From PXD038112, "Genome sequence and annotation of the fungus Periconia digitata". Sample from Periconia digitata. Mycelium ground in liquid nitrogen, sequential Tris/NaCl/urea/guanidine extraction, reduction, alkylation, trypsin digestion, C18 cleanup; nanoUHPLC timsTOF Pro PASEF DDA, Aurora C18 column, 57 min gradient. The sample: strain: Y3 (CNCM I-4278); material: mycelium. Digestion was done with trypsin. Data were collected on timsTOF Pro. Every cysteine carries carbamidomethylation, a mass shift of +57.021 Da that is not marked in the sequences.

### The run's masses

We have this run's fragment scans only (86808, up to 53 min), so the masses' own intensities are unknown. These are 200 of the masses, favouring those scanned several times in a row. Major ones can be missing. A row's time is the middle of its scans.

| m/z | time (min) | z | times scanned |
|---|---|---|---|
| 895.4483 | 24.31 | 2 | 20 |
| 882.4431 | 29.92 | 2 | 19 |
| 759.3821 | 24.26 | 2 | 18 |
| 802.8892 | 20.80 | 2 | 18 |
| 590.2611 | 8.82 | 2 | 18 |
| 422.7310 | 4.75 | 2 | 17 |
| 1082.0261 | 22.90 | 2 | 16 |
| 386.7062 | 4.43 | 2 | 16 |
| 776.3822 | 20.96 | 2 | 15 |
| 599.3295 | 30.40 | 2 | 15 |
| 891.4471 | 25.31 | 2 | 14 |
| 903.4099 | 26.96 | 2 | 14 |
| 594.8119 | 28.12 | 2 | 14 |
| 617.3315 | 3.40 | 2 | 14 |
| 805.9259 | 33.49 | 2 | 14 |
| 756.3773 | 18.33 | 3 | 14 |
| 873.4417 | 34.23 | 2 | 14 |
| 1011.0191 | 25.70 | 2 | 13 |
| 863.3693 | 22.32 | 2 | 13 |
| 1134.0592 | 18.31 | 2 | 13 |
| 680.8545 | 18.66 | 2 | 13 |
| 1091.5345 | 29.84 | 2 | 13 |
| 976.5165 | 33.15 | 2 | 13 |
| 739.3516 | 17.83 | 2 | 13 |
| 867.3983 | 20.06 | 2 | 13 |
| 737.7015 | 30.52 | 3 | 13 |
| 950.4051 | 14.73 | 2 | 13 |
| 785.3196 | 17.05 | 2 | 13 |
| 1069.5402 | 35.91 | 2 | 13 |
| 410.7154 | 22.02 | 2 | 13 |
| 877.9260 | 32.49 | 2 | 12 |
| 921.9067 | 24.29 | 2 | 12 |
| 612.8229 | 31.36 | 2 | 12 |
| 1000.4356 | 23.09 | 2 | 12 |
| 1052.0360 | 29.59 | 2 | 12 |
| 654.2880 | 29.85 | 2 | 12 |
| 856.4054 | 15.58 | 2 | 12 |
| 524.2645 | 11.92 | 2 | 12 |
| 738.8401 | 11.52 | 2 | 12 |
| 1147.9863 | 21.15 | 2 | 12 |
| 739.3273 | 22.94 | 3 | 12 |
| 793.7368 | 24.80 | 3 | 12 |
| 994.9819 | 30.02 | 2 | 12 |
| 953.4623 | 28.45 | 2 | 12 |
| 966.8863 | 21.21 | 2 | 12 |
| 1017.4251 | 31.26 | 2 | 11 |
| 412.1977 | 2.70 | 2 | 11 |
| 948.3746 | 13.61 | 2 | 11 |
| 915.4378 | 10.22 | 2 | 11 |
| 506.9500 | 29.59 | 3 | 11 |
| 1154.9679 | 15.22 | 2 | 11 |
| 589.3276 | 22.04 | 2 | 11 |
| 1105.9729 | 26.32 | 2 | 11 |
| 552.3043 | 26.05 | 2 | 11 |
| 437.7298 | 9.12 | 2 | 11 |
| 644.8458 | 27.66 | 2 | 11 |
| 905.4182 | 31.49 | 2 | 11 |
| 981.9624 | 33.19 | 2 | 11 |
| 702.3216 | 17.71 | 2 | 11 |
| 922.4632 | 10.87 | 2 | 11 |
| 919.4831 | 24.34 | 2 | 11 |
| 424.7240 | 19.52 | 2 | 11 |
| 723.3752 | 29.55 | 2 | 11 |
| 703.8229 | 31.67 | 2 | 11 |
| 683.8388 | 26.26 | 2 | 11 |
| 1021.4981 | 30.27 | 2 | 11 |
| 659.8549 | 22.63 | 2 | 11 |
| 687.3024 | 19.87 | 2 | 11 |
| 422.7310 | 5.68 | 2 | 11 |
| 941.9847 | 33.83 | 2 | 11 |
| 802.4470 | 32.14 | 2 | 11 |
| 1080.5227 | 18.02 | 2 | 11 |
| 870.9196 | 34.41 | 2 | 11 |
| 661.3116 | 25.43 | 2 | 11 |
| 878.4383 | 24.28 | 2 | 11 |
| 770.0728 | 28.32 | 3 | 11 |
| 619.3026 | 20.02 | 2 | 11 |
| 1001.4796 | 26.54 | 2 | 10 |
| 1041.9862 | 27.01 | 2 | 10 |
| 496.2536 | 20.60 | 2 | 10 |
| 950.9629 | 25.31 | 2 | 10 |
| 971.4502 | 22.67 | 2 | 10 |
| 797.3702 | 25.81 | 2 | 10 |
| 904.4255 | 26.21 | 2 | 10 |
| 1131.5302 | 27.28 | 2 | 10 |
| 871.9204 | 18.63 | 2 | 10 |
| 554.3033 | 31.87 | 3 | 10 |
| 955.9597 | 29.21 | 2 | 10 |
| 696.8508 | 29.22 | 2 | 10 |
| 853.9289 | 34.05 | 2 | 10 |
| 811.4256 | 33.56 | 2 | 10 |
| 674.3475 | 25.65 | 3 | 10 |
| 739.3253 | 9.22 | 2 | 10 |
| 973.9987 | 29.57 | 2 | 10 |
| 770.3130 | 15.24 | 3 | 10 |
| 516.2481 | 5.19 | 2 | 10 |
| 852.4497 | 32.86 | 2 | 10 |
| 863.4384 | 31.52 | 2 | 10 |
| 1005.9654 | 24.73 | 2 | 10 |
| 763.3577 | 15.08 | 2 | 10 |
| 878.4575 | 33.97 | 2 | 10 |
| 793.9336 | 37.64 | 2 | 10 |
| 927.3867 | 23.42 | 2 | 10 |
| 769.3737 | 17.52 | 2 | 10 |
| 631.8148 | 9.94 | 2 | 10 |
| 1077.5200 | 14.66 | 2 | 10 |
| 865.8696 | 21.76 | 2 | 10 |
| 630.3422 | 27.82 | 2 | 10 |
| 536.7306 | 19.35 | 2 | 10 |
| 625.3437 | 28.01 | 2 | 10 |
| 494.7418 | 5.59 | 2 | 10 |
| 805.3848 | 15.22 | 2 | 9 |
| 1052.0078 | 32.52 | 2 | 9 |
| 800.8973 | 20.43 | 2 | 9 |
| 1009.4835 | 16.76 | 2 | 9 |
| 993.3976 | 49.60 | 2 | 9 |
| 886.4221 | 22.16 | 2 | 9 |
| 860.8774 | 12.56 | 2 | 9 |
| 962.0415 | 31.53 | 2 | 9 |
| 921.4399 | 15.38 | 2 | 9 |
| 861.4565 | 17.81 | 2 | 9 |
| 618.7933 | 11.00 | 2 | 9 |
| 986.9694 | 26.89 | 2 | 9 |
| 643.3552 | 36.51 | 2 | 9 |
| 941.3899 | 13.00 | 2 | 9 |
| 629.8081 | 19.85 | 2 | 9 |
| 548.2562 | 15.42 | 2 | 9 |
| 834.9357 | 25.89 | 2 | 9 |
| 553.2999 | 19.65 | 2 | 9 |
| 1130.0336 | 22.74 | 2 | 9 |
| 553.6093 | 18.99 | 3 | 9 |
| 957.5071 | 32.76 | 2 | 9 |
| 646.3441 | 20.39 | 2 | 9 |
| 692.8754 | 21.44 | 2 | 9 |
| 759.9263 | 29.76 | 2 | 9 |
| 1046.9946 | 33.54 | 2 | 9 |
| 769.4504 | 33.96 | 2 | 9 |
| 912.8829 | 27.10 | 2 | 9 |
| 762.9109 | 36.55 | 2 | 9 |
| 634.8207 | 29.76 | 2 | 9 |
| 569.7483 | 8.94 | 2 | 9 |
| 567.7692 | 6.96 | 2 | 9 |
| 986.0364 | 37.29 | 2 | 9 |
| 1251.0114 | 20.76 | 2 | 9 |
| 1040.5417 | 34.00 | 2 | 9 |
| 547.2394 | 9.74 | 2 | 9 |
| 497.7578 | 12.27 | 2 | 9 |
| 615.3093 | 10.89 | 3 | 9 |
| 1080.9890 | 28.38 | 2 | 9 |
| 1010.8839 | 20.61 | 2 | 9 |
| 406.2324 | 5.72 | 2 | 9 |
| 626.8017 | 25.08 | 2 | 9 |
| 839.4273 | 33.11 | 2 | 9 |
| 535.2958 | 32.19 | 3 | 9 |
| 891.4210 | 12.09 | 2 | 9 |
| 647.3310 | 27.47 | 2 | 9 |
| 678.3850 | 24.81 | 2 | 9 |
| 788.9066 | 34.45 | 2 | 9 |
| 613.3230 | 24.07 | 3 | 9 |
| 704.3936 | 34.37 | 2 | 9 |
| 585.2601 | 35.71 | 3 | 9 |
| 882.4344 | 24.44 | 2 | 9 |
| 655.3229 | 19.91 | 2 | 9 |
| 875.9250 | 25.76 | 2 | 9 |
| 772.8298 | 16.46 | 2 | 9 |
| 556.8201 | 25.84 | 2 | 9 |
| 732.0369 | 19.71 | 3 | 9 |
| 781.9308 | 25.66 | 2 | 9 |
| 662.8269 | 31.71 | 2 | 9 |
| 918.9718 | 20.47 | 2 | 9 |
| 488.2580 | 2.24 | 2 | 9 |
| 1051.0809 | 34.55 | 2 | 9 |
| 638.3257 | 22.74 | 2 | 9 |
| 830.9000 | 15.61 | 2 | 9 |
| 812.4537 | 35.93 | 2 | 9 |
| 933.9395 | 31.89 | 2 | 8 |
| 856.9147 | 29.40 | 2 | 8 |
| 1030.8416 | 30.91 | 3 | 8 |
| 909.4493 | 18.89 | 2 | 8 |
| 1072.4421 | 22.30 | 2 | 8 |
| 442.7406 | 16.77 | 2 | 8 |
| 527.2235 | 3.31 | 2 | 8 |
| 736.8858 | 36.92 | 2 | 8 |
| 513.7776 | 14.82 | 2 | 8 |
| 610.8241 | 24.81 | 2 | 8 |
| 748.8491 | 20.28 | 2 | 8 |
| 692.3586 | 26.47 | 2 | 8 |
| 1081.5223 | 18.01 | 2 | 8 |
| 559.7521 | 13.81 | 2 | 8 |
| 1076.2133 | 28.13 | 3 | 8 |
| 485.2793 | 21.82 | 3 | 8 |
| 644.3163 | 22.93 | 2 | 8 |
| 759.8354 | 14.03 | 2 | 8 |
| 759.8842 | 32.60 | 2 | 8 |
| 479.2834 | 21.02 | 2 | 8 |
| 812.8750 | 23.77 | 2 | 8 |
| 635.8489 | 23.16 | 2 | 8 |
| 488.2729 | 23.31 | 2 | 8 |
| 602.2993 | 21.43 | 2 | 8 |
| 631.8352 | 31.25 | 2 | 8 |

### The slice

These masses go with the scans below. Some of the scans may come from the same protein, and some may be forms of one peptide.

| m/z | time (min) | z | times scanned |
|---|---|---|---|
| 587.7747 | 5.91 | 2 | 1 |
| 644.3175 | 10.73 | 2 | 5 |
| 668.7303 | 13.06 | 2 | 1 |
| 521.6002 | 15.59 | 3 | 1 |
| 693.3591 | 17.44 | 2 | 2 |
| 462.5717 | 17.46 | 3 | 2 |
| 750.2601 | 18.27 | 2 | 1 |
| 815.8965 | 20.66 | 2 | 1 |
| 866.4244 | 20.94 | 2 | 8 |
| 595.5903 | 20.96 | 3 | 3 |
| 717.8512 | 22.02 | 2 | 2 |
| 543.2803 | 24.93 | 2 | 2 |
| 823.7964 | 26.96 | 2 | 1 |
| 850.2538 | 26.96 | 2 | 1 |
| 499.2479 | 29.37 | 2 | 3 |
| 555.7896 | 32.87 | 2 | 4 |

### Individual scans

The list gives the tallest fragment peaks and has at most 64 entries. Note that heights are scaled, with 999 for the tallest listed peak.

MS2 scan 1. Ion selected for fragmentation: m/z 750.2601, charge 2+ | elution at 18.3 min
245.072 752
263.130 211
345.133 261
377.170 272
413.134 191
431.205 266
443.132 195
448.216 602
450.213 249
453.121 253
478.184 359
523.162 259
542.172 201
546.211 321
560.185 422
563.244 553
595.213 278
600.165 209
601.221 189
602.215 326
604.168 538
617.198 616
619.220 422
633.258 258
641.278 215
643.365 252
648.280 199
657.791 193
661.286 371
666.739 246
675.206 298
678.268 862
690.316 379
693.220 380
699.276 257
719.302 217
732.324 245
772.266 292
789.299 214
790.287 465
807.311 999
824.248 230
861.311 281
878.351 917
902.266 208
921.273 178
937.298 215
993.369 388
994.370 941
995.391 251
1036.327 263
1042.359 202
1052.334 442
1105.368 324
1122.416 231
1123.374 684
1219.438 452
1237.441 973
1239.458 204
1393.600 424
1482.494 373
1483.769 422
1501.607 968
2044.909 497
Candidates:
#1 YNVADDEADEDED (prob. 99%)
Matched peaks: 693.220 = y(6) | 937.298 = y(8) | 448.216 = b(4) | 563.244 = b(5) | 678.268 = b(6) | 807.311 = b(7) | 878.351 = b(8) | 993.369 = b(9) | 1122.416 = b(10) | 1237.441 = b(11) | 245.072 = y(2)-H2O | 604.168 = y(5)-H2O | 675.206 = y(6)-H2O | 546.211 = b(5)-NH3 | 789.299 = b(7)-H2O | 790.287 = b(7)-NH3 | 861.311 = b(8)-NH3 | 1219.438 = b(11)-H2O

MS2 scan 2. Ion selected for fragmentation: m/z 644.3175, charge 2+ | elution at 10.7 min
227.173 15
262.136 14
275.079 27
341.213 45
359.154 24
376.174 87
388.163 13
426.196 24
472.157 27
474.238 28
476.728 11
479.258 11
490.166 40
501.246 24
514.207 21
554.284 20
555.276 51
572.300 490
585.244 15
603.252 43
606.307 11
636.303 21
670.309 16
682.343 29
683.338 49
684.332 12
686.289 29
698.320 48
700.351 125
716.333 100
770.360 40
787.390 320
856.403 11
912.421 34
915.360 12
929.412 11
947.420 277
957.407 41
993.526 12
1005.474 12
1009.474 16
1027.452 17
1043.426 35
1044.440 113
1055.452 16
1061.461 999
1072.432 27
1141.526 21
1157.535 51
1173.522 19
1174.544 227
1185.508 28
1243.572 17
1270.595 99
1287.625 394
Candidates:
#1 IINCSQPVNDK (prob. 99%)
Matched peaks: 262.136 = y(2) | 572.300 = y(5) | 700.351 = y(6) | 787.390 = y(7) | 947.420 = y(8) | 1061.461 = y(9) | 1174.544 = y(10) | 227.173 = b(2) | 341.213 = b(3) | 501.246 = b(4) | 716.333 = b(6) | 1141.526 = b(10) | 359.154 = y(3)-NH3 | 554.284 = y(5)-H2O | 555.276 = y(5)-NH3 | 682.343 = y(6)-H2O | 683.338 = y(6)-NH3 | 770.360 = y(7)-NH3 | 929.412 = y(8)-H2O | 1044.440 = y(9)-NH3 | 698.320 = b(6)-H2O | 1009.474 = b(9)-NH3 | 1287.625 = prec | 275.079 = int. NC | 388.163 = int. INC | 426.196 = int. PVND | 490.166 = int. NCSQ

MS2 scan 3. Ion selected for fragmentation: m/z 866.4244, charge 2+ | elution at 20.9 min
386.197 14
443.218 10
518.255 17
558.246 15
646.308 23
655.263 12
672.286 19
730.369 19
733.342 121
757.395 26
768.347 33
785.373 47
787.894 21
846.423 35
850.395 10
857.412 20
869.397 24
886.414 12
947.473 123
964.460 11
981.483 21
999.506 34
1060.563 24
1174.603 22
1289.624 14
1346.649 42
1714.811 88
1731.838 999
Candidates:
#1 TGNLGDNITISQQADGK (prob. 99%)
Matched peaks: 518.255 = y(5) | 646.308 = y(6) | 733.342 = y(7) | 846.423 = y(8) | 947.473 = y(9) | 1060.563 = y(10) | 1174.603 = y(11) | 1289.624 = y(12) | 1346.649 = y(13) | 730.369 = y(14)++ | 386.197 = b(4) | 443.218 = b(5) | 558.246 = b(6) | 672.286 = b(7) | 785.373 = b(8) | 886.414 = b(9) | 999.506 = b(10) | 655.263 = b(7)-NH3 | 768.347 = b(8)-NH3 | 869.397 = b(9)-NH3 | 981.483 = b(10)-H2O | 857.412 = prec-H2O++ | 1731.838 = prec

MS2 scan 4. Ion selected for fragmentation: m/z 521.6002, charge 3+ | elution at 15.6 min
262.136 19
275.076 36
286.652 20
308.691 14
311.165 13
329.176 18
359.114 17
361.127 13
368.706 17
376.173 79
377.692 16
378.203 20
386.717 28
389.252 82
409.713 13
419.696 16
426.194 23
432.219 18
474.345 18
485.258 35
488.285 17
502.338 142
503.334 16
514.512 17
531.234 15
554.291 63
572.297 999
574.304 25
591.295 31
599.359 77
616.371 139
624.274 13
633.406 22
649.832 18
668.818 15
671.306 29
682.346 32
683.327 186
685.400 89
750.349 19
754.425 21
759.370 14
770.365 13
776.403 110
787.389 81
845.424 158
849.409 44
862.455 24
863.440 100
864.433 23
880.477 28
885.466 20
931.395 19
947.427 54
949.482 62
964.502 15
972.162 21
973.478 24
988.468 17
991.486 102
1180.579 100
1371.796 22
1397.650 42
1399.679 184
Compared with scan 2, the neutral mass is about 275.16 Da heavier. The peaks in common include that scan's y(2), y(5), y(7) and y(8). Moved by the same mass: that scan's b(2) to 502.338 (b(4) here), b(3) to 616.371 (b(5) here), b(4) to 776.403 (b(6) here), b(6) to 991.486 (b(8) here).
Candidates:
#1 KFIINCSQPVNDK (prob. 99%)
Matched peaks: 262.136 = y(2) | 376.173 = y(3) | 572.297 = y(5) | 286.652 = y(5)++ | 787.389 = y(7) | 947.427 = y(8) | 531.234 = y(9)++ | 389.252 = b(3) | 502.338 = b(4) | 616.371 = b(5) | 308.691 = b(5)++ | 776.403 = b(6) | 863.440 = b(7) | 432.219 = b(7)++ | 991.486 = b(8) | 554.291 = y(5)-H2O | 682.346 = y(6)-H2O | 683.327 = y(6)-NH3 | 770.365 = y(7)-NH3 | 599.359 = b(5)-NH3 | 759.370 = b(6)-NH3 | 845.424 = b(7)-H2O | 973.478 = b(8)-H2O | 1399.679 = b(12)-NH3 | 275.076 = int. NC | 311.165 = int. PVN | 426.194 = int. PVND

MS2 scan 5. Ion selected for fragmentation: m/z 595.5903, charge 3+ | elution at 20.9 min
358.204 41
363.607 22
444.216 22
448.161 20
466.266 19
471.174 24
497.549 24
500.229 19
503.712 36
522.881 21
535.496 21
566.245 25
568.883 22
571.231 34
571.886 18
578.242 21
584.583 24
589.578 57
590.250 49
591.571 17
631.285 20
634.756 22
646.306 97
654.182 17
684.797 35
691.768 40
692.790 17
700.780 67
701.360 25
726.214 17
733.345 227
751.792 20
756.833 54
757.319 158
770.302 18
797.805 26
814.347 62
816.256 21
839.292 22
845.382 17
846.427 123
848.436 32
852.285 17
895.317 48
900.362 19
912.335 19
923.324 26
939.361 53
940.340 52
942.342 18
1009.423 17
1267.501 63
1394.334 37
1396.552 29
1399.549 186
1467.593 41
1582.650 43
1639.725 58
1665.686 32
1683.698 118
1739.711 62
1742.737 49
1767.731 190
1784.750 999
Candidates:
#1 TGNLGDNITISQQADGK plus an iron(III) ion in place of three protons (+52.911 Da), site not determined (prob. 40%)
Matched peaks: 646.306 = y(6) | 733.345 = y(7) | 846.427 = y(8) | 1399.549 = y(13) | 756.833 = y(14)++ | 1683.698 = y(16) | 1267.501 = b(12) | 691.768 = y(13)-NH3++ | 1665.686 = y(16)-H2O | 589.578 = prec-H2O+++ | 1784.750 = prec

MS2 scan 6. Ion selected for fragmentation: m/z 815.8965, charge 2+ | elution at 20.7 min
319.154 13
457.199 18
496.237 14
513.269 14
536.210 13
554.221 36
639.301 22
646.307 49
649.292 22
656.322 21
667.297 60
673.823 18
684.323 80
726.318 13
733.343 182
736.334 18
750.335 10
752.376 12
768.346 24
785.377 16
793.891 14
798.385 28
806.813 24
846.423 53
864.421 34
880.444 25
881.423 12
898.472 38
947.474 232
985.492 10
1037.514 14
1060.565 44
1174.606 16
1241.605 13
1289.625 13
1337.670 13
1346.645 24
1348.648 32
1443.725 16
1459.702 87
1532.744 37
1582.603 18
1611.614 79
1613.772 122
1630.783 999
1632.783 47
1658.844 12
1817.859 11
Against scan 3, the neutral mass is about 101.06 Da lighter. The peaks in common include that scan's y(6), y(7), y(8), y(9), y(10), y(11), y(12) and y(13). Shifted by that mass: that scan's b(6) to 457.199 (b(5) here), b(8) to 684.323 (b(7) here).
Candidates:
#1 GNLGDNITISQQADGK (prob. 99%)
Matched peaks: 319.154 = y(3) | 646.307 = y(6) | 733.343 = y(7) | 846.423 = y(8) | 947.474 = y(9) | 1060.565 = y(10) | 1174.606 = y(11) | 1289.625 = y(12) | 1346.645 = y(13) | 673.823 = y(13)++ | 1459.702 = y(14) | 457.199 = b(5) | 684.323 = b(7) | 785.377 = b(8) | 898.472 = b(9) | 985.492 = b(10) | 1241.605 = b(12) | 554.221 = b(6)-NH3 | 667.297 = b(7)-NH3 | 768.346 = b(8)-NH3 | 880.444 = b(9)-H2O | 881.423 = b(9)-NH3 | 1630.783 = prec

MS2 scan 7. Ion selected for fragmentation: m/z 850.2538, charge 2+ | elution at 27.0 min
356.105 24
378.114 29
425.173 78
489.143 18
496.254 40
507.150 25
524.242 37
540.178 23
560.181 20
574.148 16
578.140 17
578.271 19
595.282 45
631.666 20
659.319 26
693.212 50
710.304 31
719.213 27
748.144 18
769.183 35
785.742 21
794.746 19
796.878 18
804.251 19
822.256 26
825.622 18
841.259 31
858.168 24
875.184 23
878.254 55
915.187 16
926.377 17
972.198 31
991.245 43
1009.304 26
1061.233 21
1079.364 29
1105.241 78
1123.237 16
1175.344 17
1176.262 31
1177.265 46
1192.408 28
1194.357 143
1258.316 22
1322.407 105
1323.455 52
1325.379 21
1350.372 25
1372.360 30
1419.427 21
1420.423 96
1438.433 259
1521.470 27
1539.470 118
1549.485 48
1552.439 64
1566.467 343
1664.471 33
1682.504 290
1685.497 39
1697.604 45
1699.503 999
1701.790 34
Compared with scan 1, this peptide measures about 199.99 Da heavier. The peaks in common include scan 1's y(6). Shifted by that mass: that scan's b(6) to 878.254 (b(7) here), b(10) to 1322.407 (b(11) here).
Candidates:
#1 FYNVADDEADEDED plus an iron(III) ion in place of three protons (+52.911 Da), site not determined (prob. 90%)
Matched peaks: 378.114 = y(3) | 507.150 = y(4) | 693.212 = y(6) | 822.256 = y(7) | 1105.241 = y(9) | 1176.262 = y(10) | 1552.439 = y(13) | 524.242 = b(4) | 595.282 = b(5) | 710.304 = b(6) | 878.254 = b(7) | 1322.407 = b(11) | 1566.467 = b(13) | 489.143 = y(4)-H2O | 804.251 = y(7)-H2O | 972.198 = y(8)-H2O | 1372.360 = y(12)-NH3 | 578.271 = b(5)-NH3 | 1175.344 = b(10)-H2O | 1419.427 = b(12)-H2O | 1420.423 = b(12)-NH3 | 496.254 = a(4) | 841.259 = prec-H2O++ | 1699.503 = prec

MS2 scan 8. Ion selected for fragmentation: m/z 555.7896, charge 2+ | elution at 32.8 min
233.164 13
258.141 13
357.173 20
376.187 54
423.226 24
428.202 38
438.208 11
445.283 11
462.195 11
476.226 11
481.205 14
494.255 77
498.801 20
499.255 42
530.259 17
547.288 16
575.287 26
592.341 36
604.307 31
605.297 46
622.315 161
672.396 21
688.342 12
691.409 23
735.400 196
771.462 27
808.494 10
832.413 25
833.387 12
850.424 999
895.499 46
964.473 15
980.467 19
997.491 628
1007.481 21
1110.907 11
Candidates:
#1 IFDIQAFEK (prob. 99%)
Matched peaks: 423.226 = y(3) | 494.255 = y(4) | 622.315 = y(5) | 735.400 = y(6) | 850.424 = y(7) | 997.491 = y(8) | 499.255 = y(8)++ | 376.187 = b(3) | 964.473 = b(8) | 258.141 = y(2)-H2O | 604.307 = y(5)-H2O | 605.297 = y(5)-NH3 | 832.413 = y(7)-H2O | 980.467 = y(8)-NH3 | 233.164 = a(2) | 547.288 = prec-NH3++ | 357.173 = int. DIQ

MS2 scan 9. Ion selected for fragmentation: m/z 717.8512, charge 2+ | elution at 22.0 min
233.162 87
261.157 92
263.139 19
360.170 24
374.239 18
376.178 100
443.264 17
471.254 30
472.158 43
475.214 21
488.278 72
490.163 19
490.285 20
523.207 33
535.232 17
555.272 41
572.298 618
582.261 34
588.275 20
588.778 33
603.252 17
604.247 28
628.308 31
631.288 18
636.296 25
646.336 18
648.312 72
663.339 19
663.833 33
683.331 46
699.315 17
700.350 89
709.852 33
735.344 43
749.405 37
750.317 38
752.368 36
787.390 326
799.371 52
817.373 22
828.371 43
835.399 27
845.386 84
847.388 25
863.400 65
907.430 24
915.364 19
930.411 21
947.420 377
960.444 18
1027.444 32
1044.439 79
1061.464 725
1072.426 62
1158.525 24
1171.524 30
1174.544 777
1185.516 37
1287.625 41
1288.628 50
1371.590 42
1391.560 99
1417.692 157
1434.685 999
Relative to scan 4, the neutral mass is about 128.09 Da lighter. Shared peaks include scan 4's y(3), y(5), y(7) and y(8). Shifted by that mass: scan 4's b(3) to 261.157 (b(2) here), b(4) to 374.239 (b(3) here), b(5) to 488.278 (b(4) here), b(6) to 648.312 (b(5) here), b(7) to 735.344 (b(6) here).
Candidates:
#1 FIINCSQPVNDK (prob. 99%)
Matched peaks: 376.178 = y(3) | 572.298 = y(5) | 700.350 = y(6) | 787.390 = y(7) | 947.420 = y(8) | 1061.464 = y(9) | 1174.544 = y(10) | 1287.625 = y(11) | 261.157 = b(2) | 374.239 = b(3) | 488.278 = b(4) | 648.312 = b(5) | 735.344 = b(6) | 863.400 = b(7) | 960.444 = b(8) | 555.272 = y(5)-NH3 | 683.331 = y(6)-NH3 | 1044.439 = y(9)-NH3 | 471.254 = b(4)-NH3 | 631.288 = b(5)-NH3 | 845.386 = b(7)-H2O | 233.162 = a(2) | 1434.685 = prec | 490.163 = int. NCSQ | 1288.628 = y(11) 13C

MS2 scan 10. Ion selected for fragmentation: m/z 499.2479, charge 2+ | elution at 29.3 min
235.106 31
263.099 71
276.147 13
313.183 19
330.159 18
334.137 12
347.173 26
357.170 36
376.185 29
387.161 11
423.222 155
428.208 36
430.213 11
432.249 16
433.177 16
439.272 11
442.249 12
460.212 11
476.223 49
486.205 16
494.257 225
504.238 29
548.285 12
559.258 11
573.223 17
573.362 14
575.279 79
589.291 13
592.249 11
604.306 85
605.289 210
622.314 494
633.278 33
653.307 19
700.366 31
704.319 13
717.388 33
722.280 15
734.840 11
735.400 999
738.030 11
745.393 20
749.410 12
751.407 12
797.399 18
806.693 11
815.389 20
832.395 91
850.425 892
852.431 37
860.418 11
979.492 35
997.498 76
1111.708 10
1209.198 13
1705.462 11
Compared with scan 8, this peptide measures about 113.08 Da lighter. Recurring here: that scan's y(3), y(4), y(5), y(6) and y(7). Shifted by that mass: that scan's b(3) to 263.099 (b(2) here).
Candidates:
#1 FDIQAFEK (prob. 99%)
Matched peaks: 423.222 = y(3) | 494.257 = y(4) | 622.314 = y(5) | 735.400 = y(6) | 850.425 = y(7) | 263.099 = b(2) | 376.185 = b(3) | 504.238 = b(4) | 575.279 = b(5) | 604.306 = y(5)-H2O | 605.289 = y(5)-NH3 | 717.388 = y(6)-H2O | 235.106 = a(2) | 997.498 = prec | 313.183 = int. IQA | 428.208 = int. DIQA

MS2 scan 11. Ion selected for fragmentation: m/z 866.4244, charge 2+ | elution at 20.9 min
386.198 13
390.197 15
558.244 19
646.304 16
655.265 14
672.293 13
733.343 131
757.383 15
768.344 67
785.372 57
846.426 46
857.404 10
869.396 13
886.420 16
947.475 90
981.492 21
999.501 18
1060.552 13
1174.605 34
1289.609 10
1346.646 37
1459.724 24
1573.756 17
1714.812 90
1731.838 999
The same precursor as scan 3 and at about the same time. Recurring here: that scan's y(6), y(7), y(8), y(9), y(10), y(11), y(12) and y(13).
Candidates:
#1 TGNLGDNITISQQADGK (prob. 99%)
Matched peaks: 390.197 = y(4) | 646.304 = y(6) | 733.343 = y(7) | 846.426 = y(8) | 947.475 = y(9) | 1060.552 = y(10) | 1174.605 = y(11) | 1289.609 = y(12) | 1346.646 = y(13) | 1459.724 = y(14) | 1573.756 = y(15) | 386.198 = b(4) | 558.244 = b(6) | 672.293 = b(7) | 785.372 = b(8) | 886.420 = b(9) | 999.501 = b(10) | 655.265 = b(7)-NH3 | 768.344 = b(8)-NH3 | 869.396 = b(9)-NH3 | 981.492 = b(10)-H2O | 857.404 = prec-H2O++ | 1731.838 = prec

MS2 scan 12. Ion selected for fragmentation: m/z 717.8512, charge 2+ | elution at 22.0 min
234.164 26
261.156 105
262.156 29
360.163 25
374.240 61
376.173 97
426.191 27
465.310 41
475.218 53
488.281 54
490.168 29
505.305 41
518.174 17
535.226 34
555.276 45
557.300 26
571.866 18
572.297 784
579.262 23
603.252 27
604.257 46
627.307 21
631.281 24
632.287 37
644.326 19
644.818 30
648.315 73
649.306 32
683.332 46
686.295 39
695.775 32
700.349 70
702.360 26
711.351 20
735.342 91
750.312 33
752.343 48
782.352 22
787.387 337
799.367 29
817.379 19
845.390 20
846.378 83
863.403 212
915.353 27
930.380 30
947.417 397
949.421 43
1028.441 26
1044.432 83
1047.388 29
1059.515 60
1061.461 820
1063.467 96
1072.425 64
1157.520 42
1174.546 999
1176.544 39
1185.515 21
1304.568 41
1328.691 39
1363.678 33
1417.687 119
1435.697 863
The same precursor as scan 9 and at about the same time. Recurring here: that scan's b(7), y(3), y(5), y(6), y(7), y(8), y(9) and y(10).
Candidates:
#1 FIINCSQPVNDK (prob. 99%)
Matched peaks: 376.173 = y(3) | 572.297 = y(5) | 700.349 = y(6) | 787.387 = y(7) | 947.417 = y(8) | 1061.461 = y(9) | 1174.546 = y(10) | 644.326 = y(11)++ | 261.156 = b(2) | 374.240 = b(3) | 488.281 = b(4) | 648.315 = b(5) | 735.342 = b(6) | 863.403 = b(7) | 1059.515 = b(9) | 555.276 = y(5)-NH3 | 683.332 = y(6)-NH3 | 930.380 = y(8)-NH3 | 1044.432 = y(9)-NH3 | 1157.520 = y(10)-NH3 | 579.262 = y(10)-NH3++ | 631.281 = b(5)-NH3 | 845.390 = b(7)-H2O | 846.378 = b(7)-NH3 | 426.191 = int. PVND | 490.168 = int. NCSQ

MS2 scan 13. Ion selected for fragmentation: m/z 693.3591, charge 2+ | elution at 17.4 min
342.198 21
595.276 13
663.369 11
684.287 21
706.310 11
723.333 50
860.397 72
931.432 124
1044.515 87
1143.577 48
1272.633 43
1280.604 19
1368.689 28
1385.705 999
Candidates:
#1 IEVIAHQEFSGR (prob. 99%)
Matched peaks: 595.276 = y(5) | 723.333 = y(6) | 860.397 = y(7) | 931.432 = y(8) | 1044.515 = y(9) | 1143.577 = y(10) | 1272.633 = y(11) | 342.198 = b(3) | 663.369 = b(6) | 706.310 = y(6)-NH3 | 1385.705 = prec

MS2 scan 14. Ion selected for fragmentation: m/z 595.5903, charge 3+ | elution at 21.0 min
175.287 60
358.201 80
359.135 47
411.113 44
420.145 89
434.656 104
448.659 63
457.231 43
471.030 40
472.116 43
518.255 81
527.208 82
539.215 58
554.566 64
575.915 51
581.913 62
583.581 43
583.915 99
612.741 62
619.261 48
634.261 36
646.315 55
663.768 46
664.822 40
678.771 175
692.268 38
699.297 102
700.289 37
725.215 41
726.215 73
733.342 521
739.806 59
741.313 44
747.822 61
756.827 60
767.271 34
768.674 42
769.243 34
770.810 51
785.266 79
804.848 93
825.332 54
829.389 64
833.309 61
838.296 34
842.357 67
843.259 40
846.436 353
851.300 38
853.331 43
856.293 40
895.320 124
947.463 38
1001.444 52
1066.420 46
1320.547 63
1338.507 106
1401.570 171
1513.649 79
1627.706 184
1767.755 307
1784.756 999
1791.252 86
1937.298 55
Relative to scan 3, this peptide measures about 52.91 Da heavier. Recurring here: that scan's y(5), y(6), y(7), y(8) and y(9). Moved by the same mass, divided by the ion's charge: that scan's b(7) to 725.215, b(8) to 838.296, y(14)++ to 756.827.
Candidates:
#1 TGNLGDNITISQQADGK and an iron(III) ion in place of three protons (+52.911 Da), position not fixed by the fragments (prob. 90%)
Matched peaks: 518.255 = y(5) | 646.315 = y(6) | 733.342 = y(7) | 846.436 = y(8) | 947.463 = y(9) | 700.289 = y(13)++ | 756.827 = y(14)++ | 842.357 = y(16)++ | 725.215 = b(7) | 838.296 = b(8) | 829.389 = y(8)-NH3 | 747.822 = y(14)-H2O++ | 804.848 = y(15)-H2O++ | 1784.756 = prec

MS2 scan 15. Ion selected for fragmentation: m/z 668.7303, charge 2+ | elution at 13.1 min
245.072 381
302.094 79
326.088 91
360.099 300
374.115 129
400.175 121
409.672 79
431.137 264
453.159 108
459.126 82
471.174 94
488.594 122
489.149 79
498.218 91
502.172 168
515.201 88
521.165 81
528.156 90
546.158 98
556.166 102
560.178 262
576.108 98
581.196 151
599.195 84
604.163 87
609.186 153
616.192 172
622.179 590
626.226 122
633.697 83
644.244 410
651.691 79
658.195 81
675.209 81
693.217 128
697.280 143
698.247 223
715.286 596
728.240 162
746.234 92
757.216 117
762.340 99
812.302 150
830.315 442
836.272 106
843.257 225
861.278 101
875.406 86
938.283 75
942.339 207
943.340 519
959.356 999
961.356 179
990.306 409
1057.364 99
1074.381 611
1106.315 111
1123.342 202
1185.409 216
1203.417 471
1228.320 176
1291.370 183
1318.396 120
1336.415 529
Compared with scan 1, this peptide measures about 163.06 Da lighter. The peaks in common include scan 1's y(6). Moved by the same mass: that scan's b(5) to 400.175 (b(4) here), b(6) to 515.201 (b(5) here), b(7) to 644.244 (b(6) here), b(8) to 715.286 (b(7) here), b(9) to 830.315 (b(8) here).
Candidates:
#1 NVADDEADEDED (prob. 99%)
Matched peaks: 622.179 = y(5) | 693.217 = y(6) | 1123.342 = y(10) | 400.175 = b(4) | 515.201 = b(5) | 644.244 = b(6) | 715.286 = b(7) | 830.315 = b(8) | 959.356 = b(9) | 1074.381 = b(10) | 1203.417 = b(11) | 245.072 = y(2)-H2O | 360.099 = y(3)-H2O | 489.149 = y(4)-H2O | 604.163 = y(5)-H2O | 675.209 = y(6)-H2O | 626.226 = b(6)-H2O | 697.280 = b(7)-H2O | 698.247 = b(7)-NH3 | 812.302 = b(8)-H2O | 942.339 = b(9)-NH3 | 1057.364 = b(10)-NH3 | 1185.409 = b(11)-H2O | 302.094 = int. ADD | 374.115 = int. EDE | 431.137 = int. ADDE

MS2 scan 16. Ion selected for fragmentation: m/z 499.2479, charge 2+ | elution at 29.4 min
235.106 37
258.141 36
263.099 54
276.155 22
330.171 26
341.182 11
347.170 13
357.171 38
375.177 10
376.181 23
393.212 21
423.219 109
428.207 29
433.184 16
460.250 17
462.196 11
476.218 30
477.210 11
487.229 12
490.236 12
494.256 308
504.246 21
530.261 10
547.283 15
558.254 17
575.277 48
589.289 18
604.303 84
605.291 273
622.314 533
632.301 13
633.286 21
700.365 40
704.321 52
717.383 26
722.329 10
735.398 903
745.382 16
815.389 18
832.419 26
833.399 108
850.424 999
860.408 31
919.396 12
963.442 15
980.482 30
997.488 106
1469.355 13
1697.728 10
Same precursor as scan 10 and at about the same time. Shared peaks include that scan's b(3), b(4), b(5), y(3), y(4), y(5), y(6) and y(7).
Candidates:
#1 FDIQAFEK (prob. 99%)
Matched peaks: 276.155 = y(2) | 423.219 = y(3) | 494.256 = y(4) | 622.314 = y(5) | 735.398 = y(6) | 850.424 = y(7) | 263.099 = b(2) | 376.181 = b(3) | 504.246 = b(4) | 575.277 = b(5) | 258.141 = y(2)-H2O | 604.303 = y(5)-H2O | 605.291 = y(5)-NH3 | 717.383 = y(6)-H2O | 832.419 = y(7)-H2O | 833.399 = y(7)-NH3 | 558.254 = b(5)-NH3 | 235.106 = a(2) | 547.283 = a(5) | 997.488 = prec | 347.170 = int. QAF | 357.171 = int. DIQ | 428.207 = int. DIQA | 460.250 = int. IQAF

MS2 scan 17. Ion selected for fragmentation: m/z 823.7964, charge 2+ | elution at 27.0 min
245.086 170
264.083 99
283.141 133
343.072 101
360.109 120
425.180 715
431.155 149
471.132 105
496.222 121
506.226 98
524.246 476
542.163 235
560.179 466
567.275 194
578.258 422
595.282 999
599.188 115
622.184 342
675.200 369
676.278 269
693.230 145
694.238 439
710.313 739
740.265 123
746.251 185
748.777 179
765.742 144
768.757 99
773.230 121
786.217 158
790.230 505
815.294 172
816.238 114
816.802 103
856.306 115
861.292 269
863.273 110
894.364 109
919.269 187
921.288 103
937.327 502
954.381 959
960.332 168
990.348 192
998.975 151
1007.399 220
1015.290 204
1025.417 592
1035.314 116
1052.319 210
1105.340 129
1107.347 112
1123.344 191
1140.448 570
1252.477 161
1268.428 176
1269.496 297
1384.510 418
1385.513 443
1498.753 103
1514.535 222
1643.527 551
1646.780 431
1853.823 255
Compared with scan 7, this peptide measures about 52.91 Da lighter. Shared peaks include scan 7's b(4), b(5) and b(6). Shifted by that mass: scan 7's b(11) to 1269.496, y(9) to 1052.319, y(10) to 1123.344.
Candidates:
#1 FYNVADDEADEDED (prob. 99%)
Matched peaks: 622.184 = y(5) | 693.230 = y(6) | 1052.319 = y(9) | 1123.344 = y(10) | 425.180 = b(3) | 524.246 = b(4) | 595.282 = b(5) | 710.313 = b(6) | 954.381 = b(8) | 1025.417 = b(9) | 1140.448 = b(10) | 1269.496 = b(11) | 1384.510 = b(12) | 360.109 = y(3)-H2O | 675.200 = y(6)-H2O | 919.269 = y(8)-H2O | 1105.340 = y(10)-H2O | 578.258 = b(5)-NH3 | 1007.399 = b(9)-H2O | 1252.477 = b(11)-NH3 | 283.141 = a(2) | 815.294 = prec-NH3++ | 1385.513 = b(12) 13C

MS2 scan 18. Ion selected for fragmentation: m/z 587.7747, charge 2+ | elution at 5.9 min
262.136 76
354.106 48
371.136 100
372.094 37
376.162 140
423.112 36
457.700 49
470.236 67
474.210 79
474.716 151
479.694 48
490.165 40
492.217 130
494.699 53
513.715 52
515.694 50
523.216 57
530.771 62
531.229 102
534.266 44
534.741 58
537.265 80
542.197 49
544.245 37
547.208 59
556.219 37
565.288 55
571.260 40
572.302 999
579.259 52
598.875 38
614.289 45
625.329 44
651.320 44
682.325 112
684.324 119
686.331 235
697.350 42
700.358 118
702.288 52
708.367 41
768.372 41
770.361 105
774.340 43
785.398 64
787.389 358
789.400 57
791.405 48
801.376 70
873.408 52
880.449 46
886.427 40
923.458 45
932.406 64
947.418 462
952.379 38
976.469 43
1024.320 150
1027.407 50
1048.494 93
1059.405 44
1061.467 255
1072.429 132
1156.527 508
Against scan 2, the neutral mass is about 113.09 Da lighter. Shared peaks include that scan's y(2), y(5), y(6), y(7), y(8) and y(9).
Candidates:
#1 INCSQPVNDK (prob. 99%)
Matched peaks: 262.136 = y(2) | 572.302 = y(5) | 700.358 = y(6) | 787.389 = y(7) | 947.418 = y(8) | 474.210 = y(8)++ | 1061.467 = y(9) | 531.229 = y(9)++ | 770.361 = y(7)-NH3 | 371.136 = b(3)-NH3 | 579.259 = prec-NH3++ | 490.165 = int. NCSQ

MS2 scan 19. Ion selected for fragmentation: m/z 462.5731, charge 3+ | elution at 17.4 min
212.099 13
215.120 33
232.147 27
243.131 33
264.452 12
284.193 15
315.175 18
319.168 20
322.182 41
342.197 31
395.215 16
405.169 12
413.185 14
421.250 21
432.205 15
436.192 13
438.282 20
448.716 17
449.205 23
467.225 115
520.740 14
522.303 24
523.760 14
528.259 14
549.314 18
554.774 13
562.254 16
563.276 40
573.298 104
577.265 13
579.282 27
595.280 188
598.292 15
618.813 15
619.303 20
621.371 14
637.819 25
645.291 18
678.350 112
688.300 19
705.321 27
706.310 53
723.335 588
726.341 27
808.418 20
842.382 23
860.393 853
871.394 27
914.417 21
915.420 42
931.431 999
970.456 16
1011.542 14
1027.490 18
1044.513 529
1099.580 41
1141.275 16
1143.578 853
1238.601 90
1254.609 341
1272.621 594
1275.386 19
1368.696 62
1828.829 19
Same neutral mass as scan 13, at another charge and at about the same time. Recurring here: scan 13's b(3), y(5), y(6), y(7), y(8), y(9), y(10) and y(11).
Candidates:
#1 IEVIAHQEFSGR (prob. 99%)
Matched peaks: 319.168 = y(3) | 595.280 = y(5) | 723.335 = y(6) | 860.393 = y(7) | 931.431 = y(8) | 1044.513 = y(9) | 1143.578 = y(10) | 1272.621 = y(11) | 243.131 = b(2) | 342.197 = b(3) | 449.205 = y(4)-NH3 | 577.265 = y(5)-H2O | 705.321 = y(6)-H2O | 706.310 = y(6)-NH3 | 842.382 = y(7)-H2O | 1027.490 = y(9)-NH3 | 1254.609 = y(11)-H2O | 284.193 = int. VIA | 322.182 = int. IAH | 421.250 = int. VIAH

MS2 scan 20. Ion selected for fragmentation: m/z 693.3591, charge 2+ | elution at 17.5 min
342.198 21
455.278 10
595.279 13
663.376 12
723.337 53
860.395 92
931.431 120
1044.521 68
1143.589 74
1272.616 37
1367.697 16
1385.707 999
Same precursor as scan 13 and at about the same time. Recurring here: that scan's b(6), y(5), y(6), y(7), y(8), y(9), y(10) and y(11).
Candidates:
#1 IEVIAHQEFSGR (prob. 99%)
Matched peaks: 595.279 = y(5) | 723.337 = y(6) | 860.395 = y(7) | 931.431 = y(8) | 1044.521 = y(9) | 1143.589 = y(10) | 1272.616 = y(11) | 342.198 = b(3) | 455.278 = b(4) | 663.376 = b(6) | 1385.707 = prec

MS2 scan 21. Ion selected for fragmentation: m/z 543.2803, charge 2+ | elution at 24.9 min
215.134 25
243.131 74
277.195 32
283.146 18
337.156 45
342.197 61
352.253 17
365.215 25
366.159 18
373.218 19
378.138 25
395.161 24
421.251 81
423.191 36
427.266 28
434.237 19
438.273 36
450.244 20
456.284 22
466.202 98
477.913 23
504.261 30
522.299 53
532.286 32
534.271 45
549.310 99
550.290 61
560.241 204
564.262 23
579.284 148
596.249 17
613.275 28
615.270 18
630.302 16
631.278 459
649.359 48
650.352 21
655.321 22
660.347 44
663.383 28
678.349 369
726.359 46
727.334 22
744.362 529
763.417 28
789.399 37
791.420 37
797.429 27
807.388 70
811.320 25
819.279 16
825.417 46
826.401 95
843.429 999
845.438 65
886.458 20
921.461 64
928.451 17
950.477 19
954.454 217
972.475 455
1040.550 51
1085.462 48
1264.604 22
Compared with scan 19, the neutral mass is about 300.15 Da lighter. The peaks in common include scan 19's b(2) and b(3). Shifted by that mass: scan 19's y(6) to 423.191 (y(3) here), y(7) to 560.241 (y(4) here), y(8) to 631.278 (y(5) here), y(9) to 744.362 (y(6) here), y(10) to 843.429 (y(7) here).
Candidates:
#1 IEVIAHQEF (prob. 99%)
Matched peaks: 423.191 = y(3) | 560.241 = y(4) | 631.278 = y(5) | 744.362 = y(6) | 843.429 = y(7) | 972.475 = y(8) | 243.131 = b(2) | 342.197 = b(3) | 663.383 = b(6) | 791.420 = b(7) | 613.275 = y(5)-H2O | 726.359 = y(6)-H2O | 727.334 = y(6)-NH3 | 825.417 = y(7)-H2O | 826.401 = y(7)-NH3 | 954.454 = y(8)-H2O | 215.134 = a(2) | 534.271 = prec-H2O++ | 395.161 = int. HQE | 421.251 = int. VIAH | 450.244 = int. IAHQ | 466.202 = int. AHQE

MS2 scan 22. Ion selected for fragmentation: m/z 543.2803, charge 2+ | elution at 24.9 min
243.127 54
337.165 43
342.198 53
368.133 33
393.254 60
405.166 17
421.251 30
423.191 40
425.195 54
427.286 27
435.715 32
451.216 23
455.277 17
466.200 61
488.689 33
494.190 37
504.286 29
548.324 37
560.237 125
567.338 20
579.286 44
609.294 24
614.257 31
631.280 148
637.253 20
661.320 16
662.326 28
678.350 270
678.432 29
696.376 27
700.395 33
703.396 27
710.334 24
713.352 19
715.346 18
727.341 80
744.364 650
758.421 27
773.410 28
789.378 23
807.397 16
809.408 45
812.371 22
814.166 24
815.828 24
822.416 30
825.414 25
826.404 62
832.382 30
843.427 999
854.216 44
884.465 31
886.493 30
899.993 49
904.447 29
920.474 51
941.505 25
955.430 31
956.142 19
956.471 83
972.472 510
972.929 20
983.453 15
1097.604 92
Same precursor as scan 21 and at about the same time. Recurring here: that scan's b(2), b(3), y(3), y(4), y(5), y(6), y(7) and y(8).
Candidates:
#1 IEVIAHQEF (prob. 99%)
Matched peaks: 423.191 = y(3) | 560.237 = y(4) | 631.280 = y(5) | 744.364 = y(6) | 843.427 = y(7) | 972.472 = y(8) | 243.127 = b(2) | 342.198 = b(3) | 455.277 = b(4) | 920.474 = b(8) | 405.166 = y(3)-H2O | 614.257 = y(5)-NH3 | 727.341 = y(6)-NH3 | 825.414 = y(7)-H2O | 826.404 = y(7)-NH3 | 955.430 = y(8)-NH3 | 773.410 = b(7)-H2O | 427.286 = a(4) | 421.251 = int. VIAH | 466.200 = int. AHQE

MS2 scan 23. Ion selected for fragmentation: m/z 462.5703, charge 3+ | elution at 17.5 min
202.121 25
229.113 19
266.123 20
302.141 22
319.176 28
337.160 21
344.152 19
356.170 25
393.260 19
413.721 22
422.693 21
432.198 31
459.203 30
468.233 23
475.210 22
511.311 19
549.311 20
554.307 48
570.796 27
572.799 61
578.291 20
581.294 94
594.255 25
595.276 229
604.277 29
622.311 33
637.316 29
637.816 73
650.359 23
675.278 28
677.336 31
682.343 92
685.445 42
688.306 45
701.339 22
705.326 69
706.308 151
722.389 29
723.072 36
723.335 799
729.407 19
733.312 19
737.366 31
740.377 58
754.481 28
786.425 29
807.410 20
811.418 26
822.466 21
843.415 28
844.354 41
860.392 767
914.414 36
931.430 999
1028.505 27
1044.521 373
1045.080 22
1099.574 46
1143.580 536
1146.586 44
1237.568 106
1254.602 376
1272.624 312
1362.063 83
Same precursor as scan 19 and at about the same time. The peaks in common include scan 19's y(5), y(6), y(7), y(8), y(9), y(10) and y(11).
Candidates:
#1 IEVIAHQEFSGR (prob. 99%)
Matched peaks: 595.276 = y(5) | 723.335 = y(6) | 860.392 = y(7) | 931.430 = y(8) | 1044.521 = y(9) | 1143.580 = y(10) | 1272.624 = y(11) | 302.141 = y(3)-NH3 | 705.326 = y(6)-H2O | 706.308 = y(6)-NH3 | 1254.602 = y(11)-H2O | 266.123 = int. HQ | 337.160 = int. AHQ

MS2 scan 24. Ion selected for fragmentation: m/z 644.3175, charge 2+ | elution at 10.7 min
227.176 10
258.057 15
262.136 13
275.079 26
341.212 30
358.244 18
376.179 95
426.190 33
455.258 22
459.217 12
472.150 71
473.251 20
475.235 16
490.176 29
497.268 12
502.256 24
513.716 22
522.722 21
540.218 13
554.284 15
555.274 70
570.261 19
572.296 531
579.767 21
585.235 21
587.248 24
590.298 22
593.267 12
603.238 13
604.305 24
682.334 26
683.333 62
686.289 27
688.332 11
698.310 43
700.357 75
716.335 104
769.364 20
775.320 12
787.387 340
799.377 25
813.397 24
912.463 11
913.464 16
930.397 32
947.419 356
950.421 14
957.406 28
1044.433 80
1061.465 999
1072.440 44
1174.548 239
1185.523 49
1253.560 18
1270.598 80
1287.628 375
The same precursor as scan 2 and at about the same time. The peaks in common include scan 2's b(6), y(2), y(5), y(6), y(7), y(8), y(9) and y(10).
Candidates:
#1 IINCSQPVNDK (prob. 99%)
Matched peaks: 262.136 = y(2) | 376.179 = y(3) | 572.296 = y(5) | 700.357 = y(6) | 787.387 = y(7) | 947.419 = y(8) | 1061.465 = y(9) | 1174.548 = y(10) | 227.176 = b(2) | 341.212 = b(3) | 716.335 = b(6) | 813.397 = b(7) | 912.463 = b(8) | 554.284 = y(5)-H2O | 555.274 = y(5)-NH3 | 682.334 = y(6)-H2O | 683.333 = y(6)-NH3 | 769.364 = y(7)-H2O | 930.397 = y(8)-NH3 | 1044.433 = y(9)-NH3 | 522.722 = y(9)-NH3++ | 570.261 = b(5)-H2O | 1287.628 = prec | 275.079 = int. NC

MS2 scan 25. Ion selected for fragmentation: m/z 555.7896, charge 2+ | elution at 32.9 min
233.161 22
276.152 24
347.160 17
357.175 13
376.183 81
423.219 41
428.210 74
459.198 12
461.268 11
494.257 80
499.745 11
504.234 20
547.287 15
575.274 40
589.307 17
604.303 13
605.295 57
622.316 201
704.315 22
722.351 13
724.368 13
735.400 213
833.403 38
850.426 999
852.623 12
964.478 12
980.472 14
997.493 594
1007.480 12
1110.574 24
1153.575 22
Same precursor as scan 8 and at about the same time. Shared peaks include scan 8's b(3), b(8), y(3), y(4), y(5), y(6), y(7) and y(8).
Candidates:
#1 IFDIQAFEK (prob. 99%)
Matched peaks: 276.152 = y(2) | 423.219 = y(3) | 494.257 = y(4) | 622.316 = y(5) | 735.400 = y(6) | 850.426 = y(7) | 997.493 = y(8) | 376.183 = b(3) | 964.478 = b(8) | 604.303 = y(5)-H2O | 605.295 = y(5)-NH3 | 833.403 = y(7)-NH3 | 980.472 = y(8)-NH3 | 233.161 = a(2) | 1110.574 = prec | 357.175 = int. DIQ | 428.210 = int. DIQA

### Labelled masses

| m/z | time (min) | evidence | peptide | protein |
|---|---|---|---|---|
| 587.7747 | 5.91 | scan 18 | INCSQPVNDK | Ribosomal protein L22e (A0A9W4XFG2) |
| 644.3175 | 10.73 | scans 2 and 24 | IINCSQPVNDK | Ribosomal protein L22e (A0A9W4XFG2) |
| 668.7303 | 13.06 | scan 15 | NVADDEADEDED | Ribosomal protein L22e (A0A9W4XFG2) |
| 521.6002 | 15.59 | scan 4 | KFIINCSQPVNDK | Ribosomal protein L22e (A0A9W4XFG2) |
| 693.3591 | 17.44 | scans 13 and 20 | IEVIAHQEFSGR | Ribosomal protein L22e (A0A9W4XFG2) |
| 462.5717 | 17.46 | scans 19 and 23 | IEVIAHQEFSGR | Ribosomal protein L22e (A0A9W4XFG2) |
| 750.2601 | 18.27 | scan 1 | YNVADDEADEDED | Ribosomal protein L22e (A0A9W4XFG2) |
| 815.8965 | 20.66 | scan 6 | GNLGDNITISQQADGK | Ribosomal protein L22e (A0A9W4XFG2) |
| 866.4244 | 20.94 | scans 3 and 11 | TGNLGDNITISQQADGK | Ribosomal protein L22e (A0A9W4XFG2) |
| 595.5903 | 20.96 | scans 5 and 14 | TGNLGDNITISQQADGK with an iron(III) ion in place of three protons (+52.911 Da) (unlocalised) | Ribosomal protein L22e (A0A9W4XFG2) |
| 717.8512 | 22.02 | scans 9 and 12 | FIINCSQPVNDK | Ribosomal protein L22e (A0A9W4XFG2) |
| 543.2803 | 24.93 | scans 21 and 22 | IEVIAHQEF | Ribosomal protein L22e (A0A9W4XFG2) |
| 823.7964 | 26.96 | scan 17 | FYNVADDEADEDED | Ribosomal protein L22e (A0A9W4XFG2) |
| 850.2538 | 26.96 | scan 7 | FYNVADDEADEDED and an iron(III) ion in place of three protons (+52.911 Da), position not fixed by the fragments | Ribosomal protein L22e (A0A9W4XFG2) |
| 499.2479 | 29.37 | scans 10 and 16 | FDIQAFEK | Ribosomal protein L22e (A0A9W4XFG2) |
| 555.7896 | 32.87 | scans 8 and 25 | IFDIQAFEK | Ribosomal protein L22e (A0A9W4XFG2) |

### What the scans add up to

- Scans 1, 2, 3, 4, 6, 7, 8, 9, 10, 11, 12, 13, 14, 15, 16, 17, 18, 19, 20, 21, 22, 23, 24 and 25: 13 peptides of Ribosomal protein L22e (PDIGIT_LOCUS2959, A0A9W4XFG2). These scans cover residues 18-39, 51-79 and 112-125 of its 125 residues. Scan 5 may belong here too.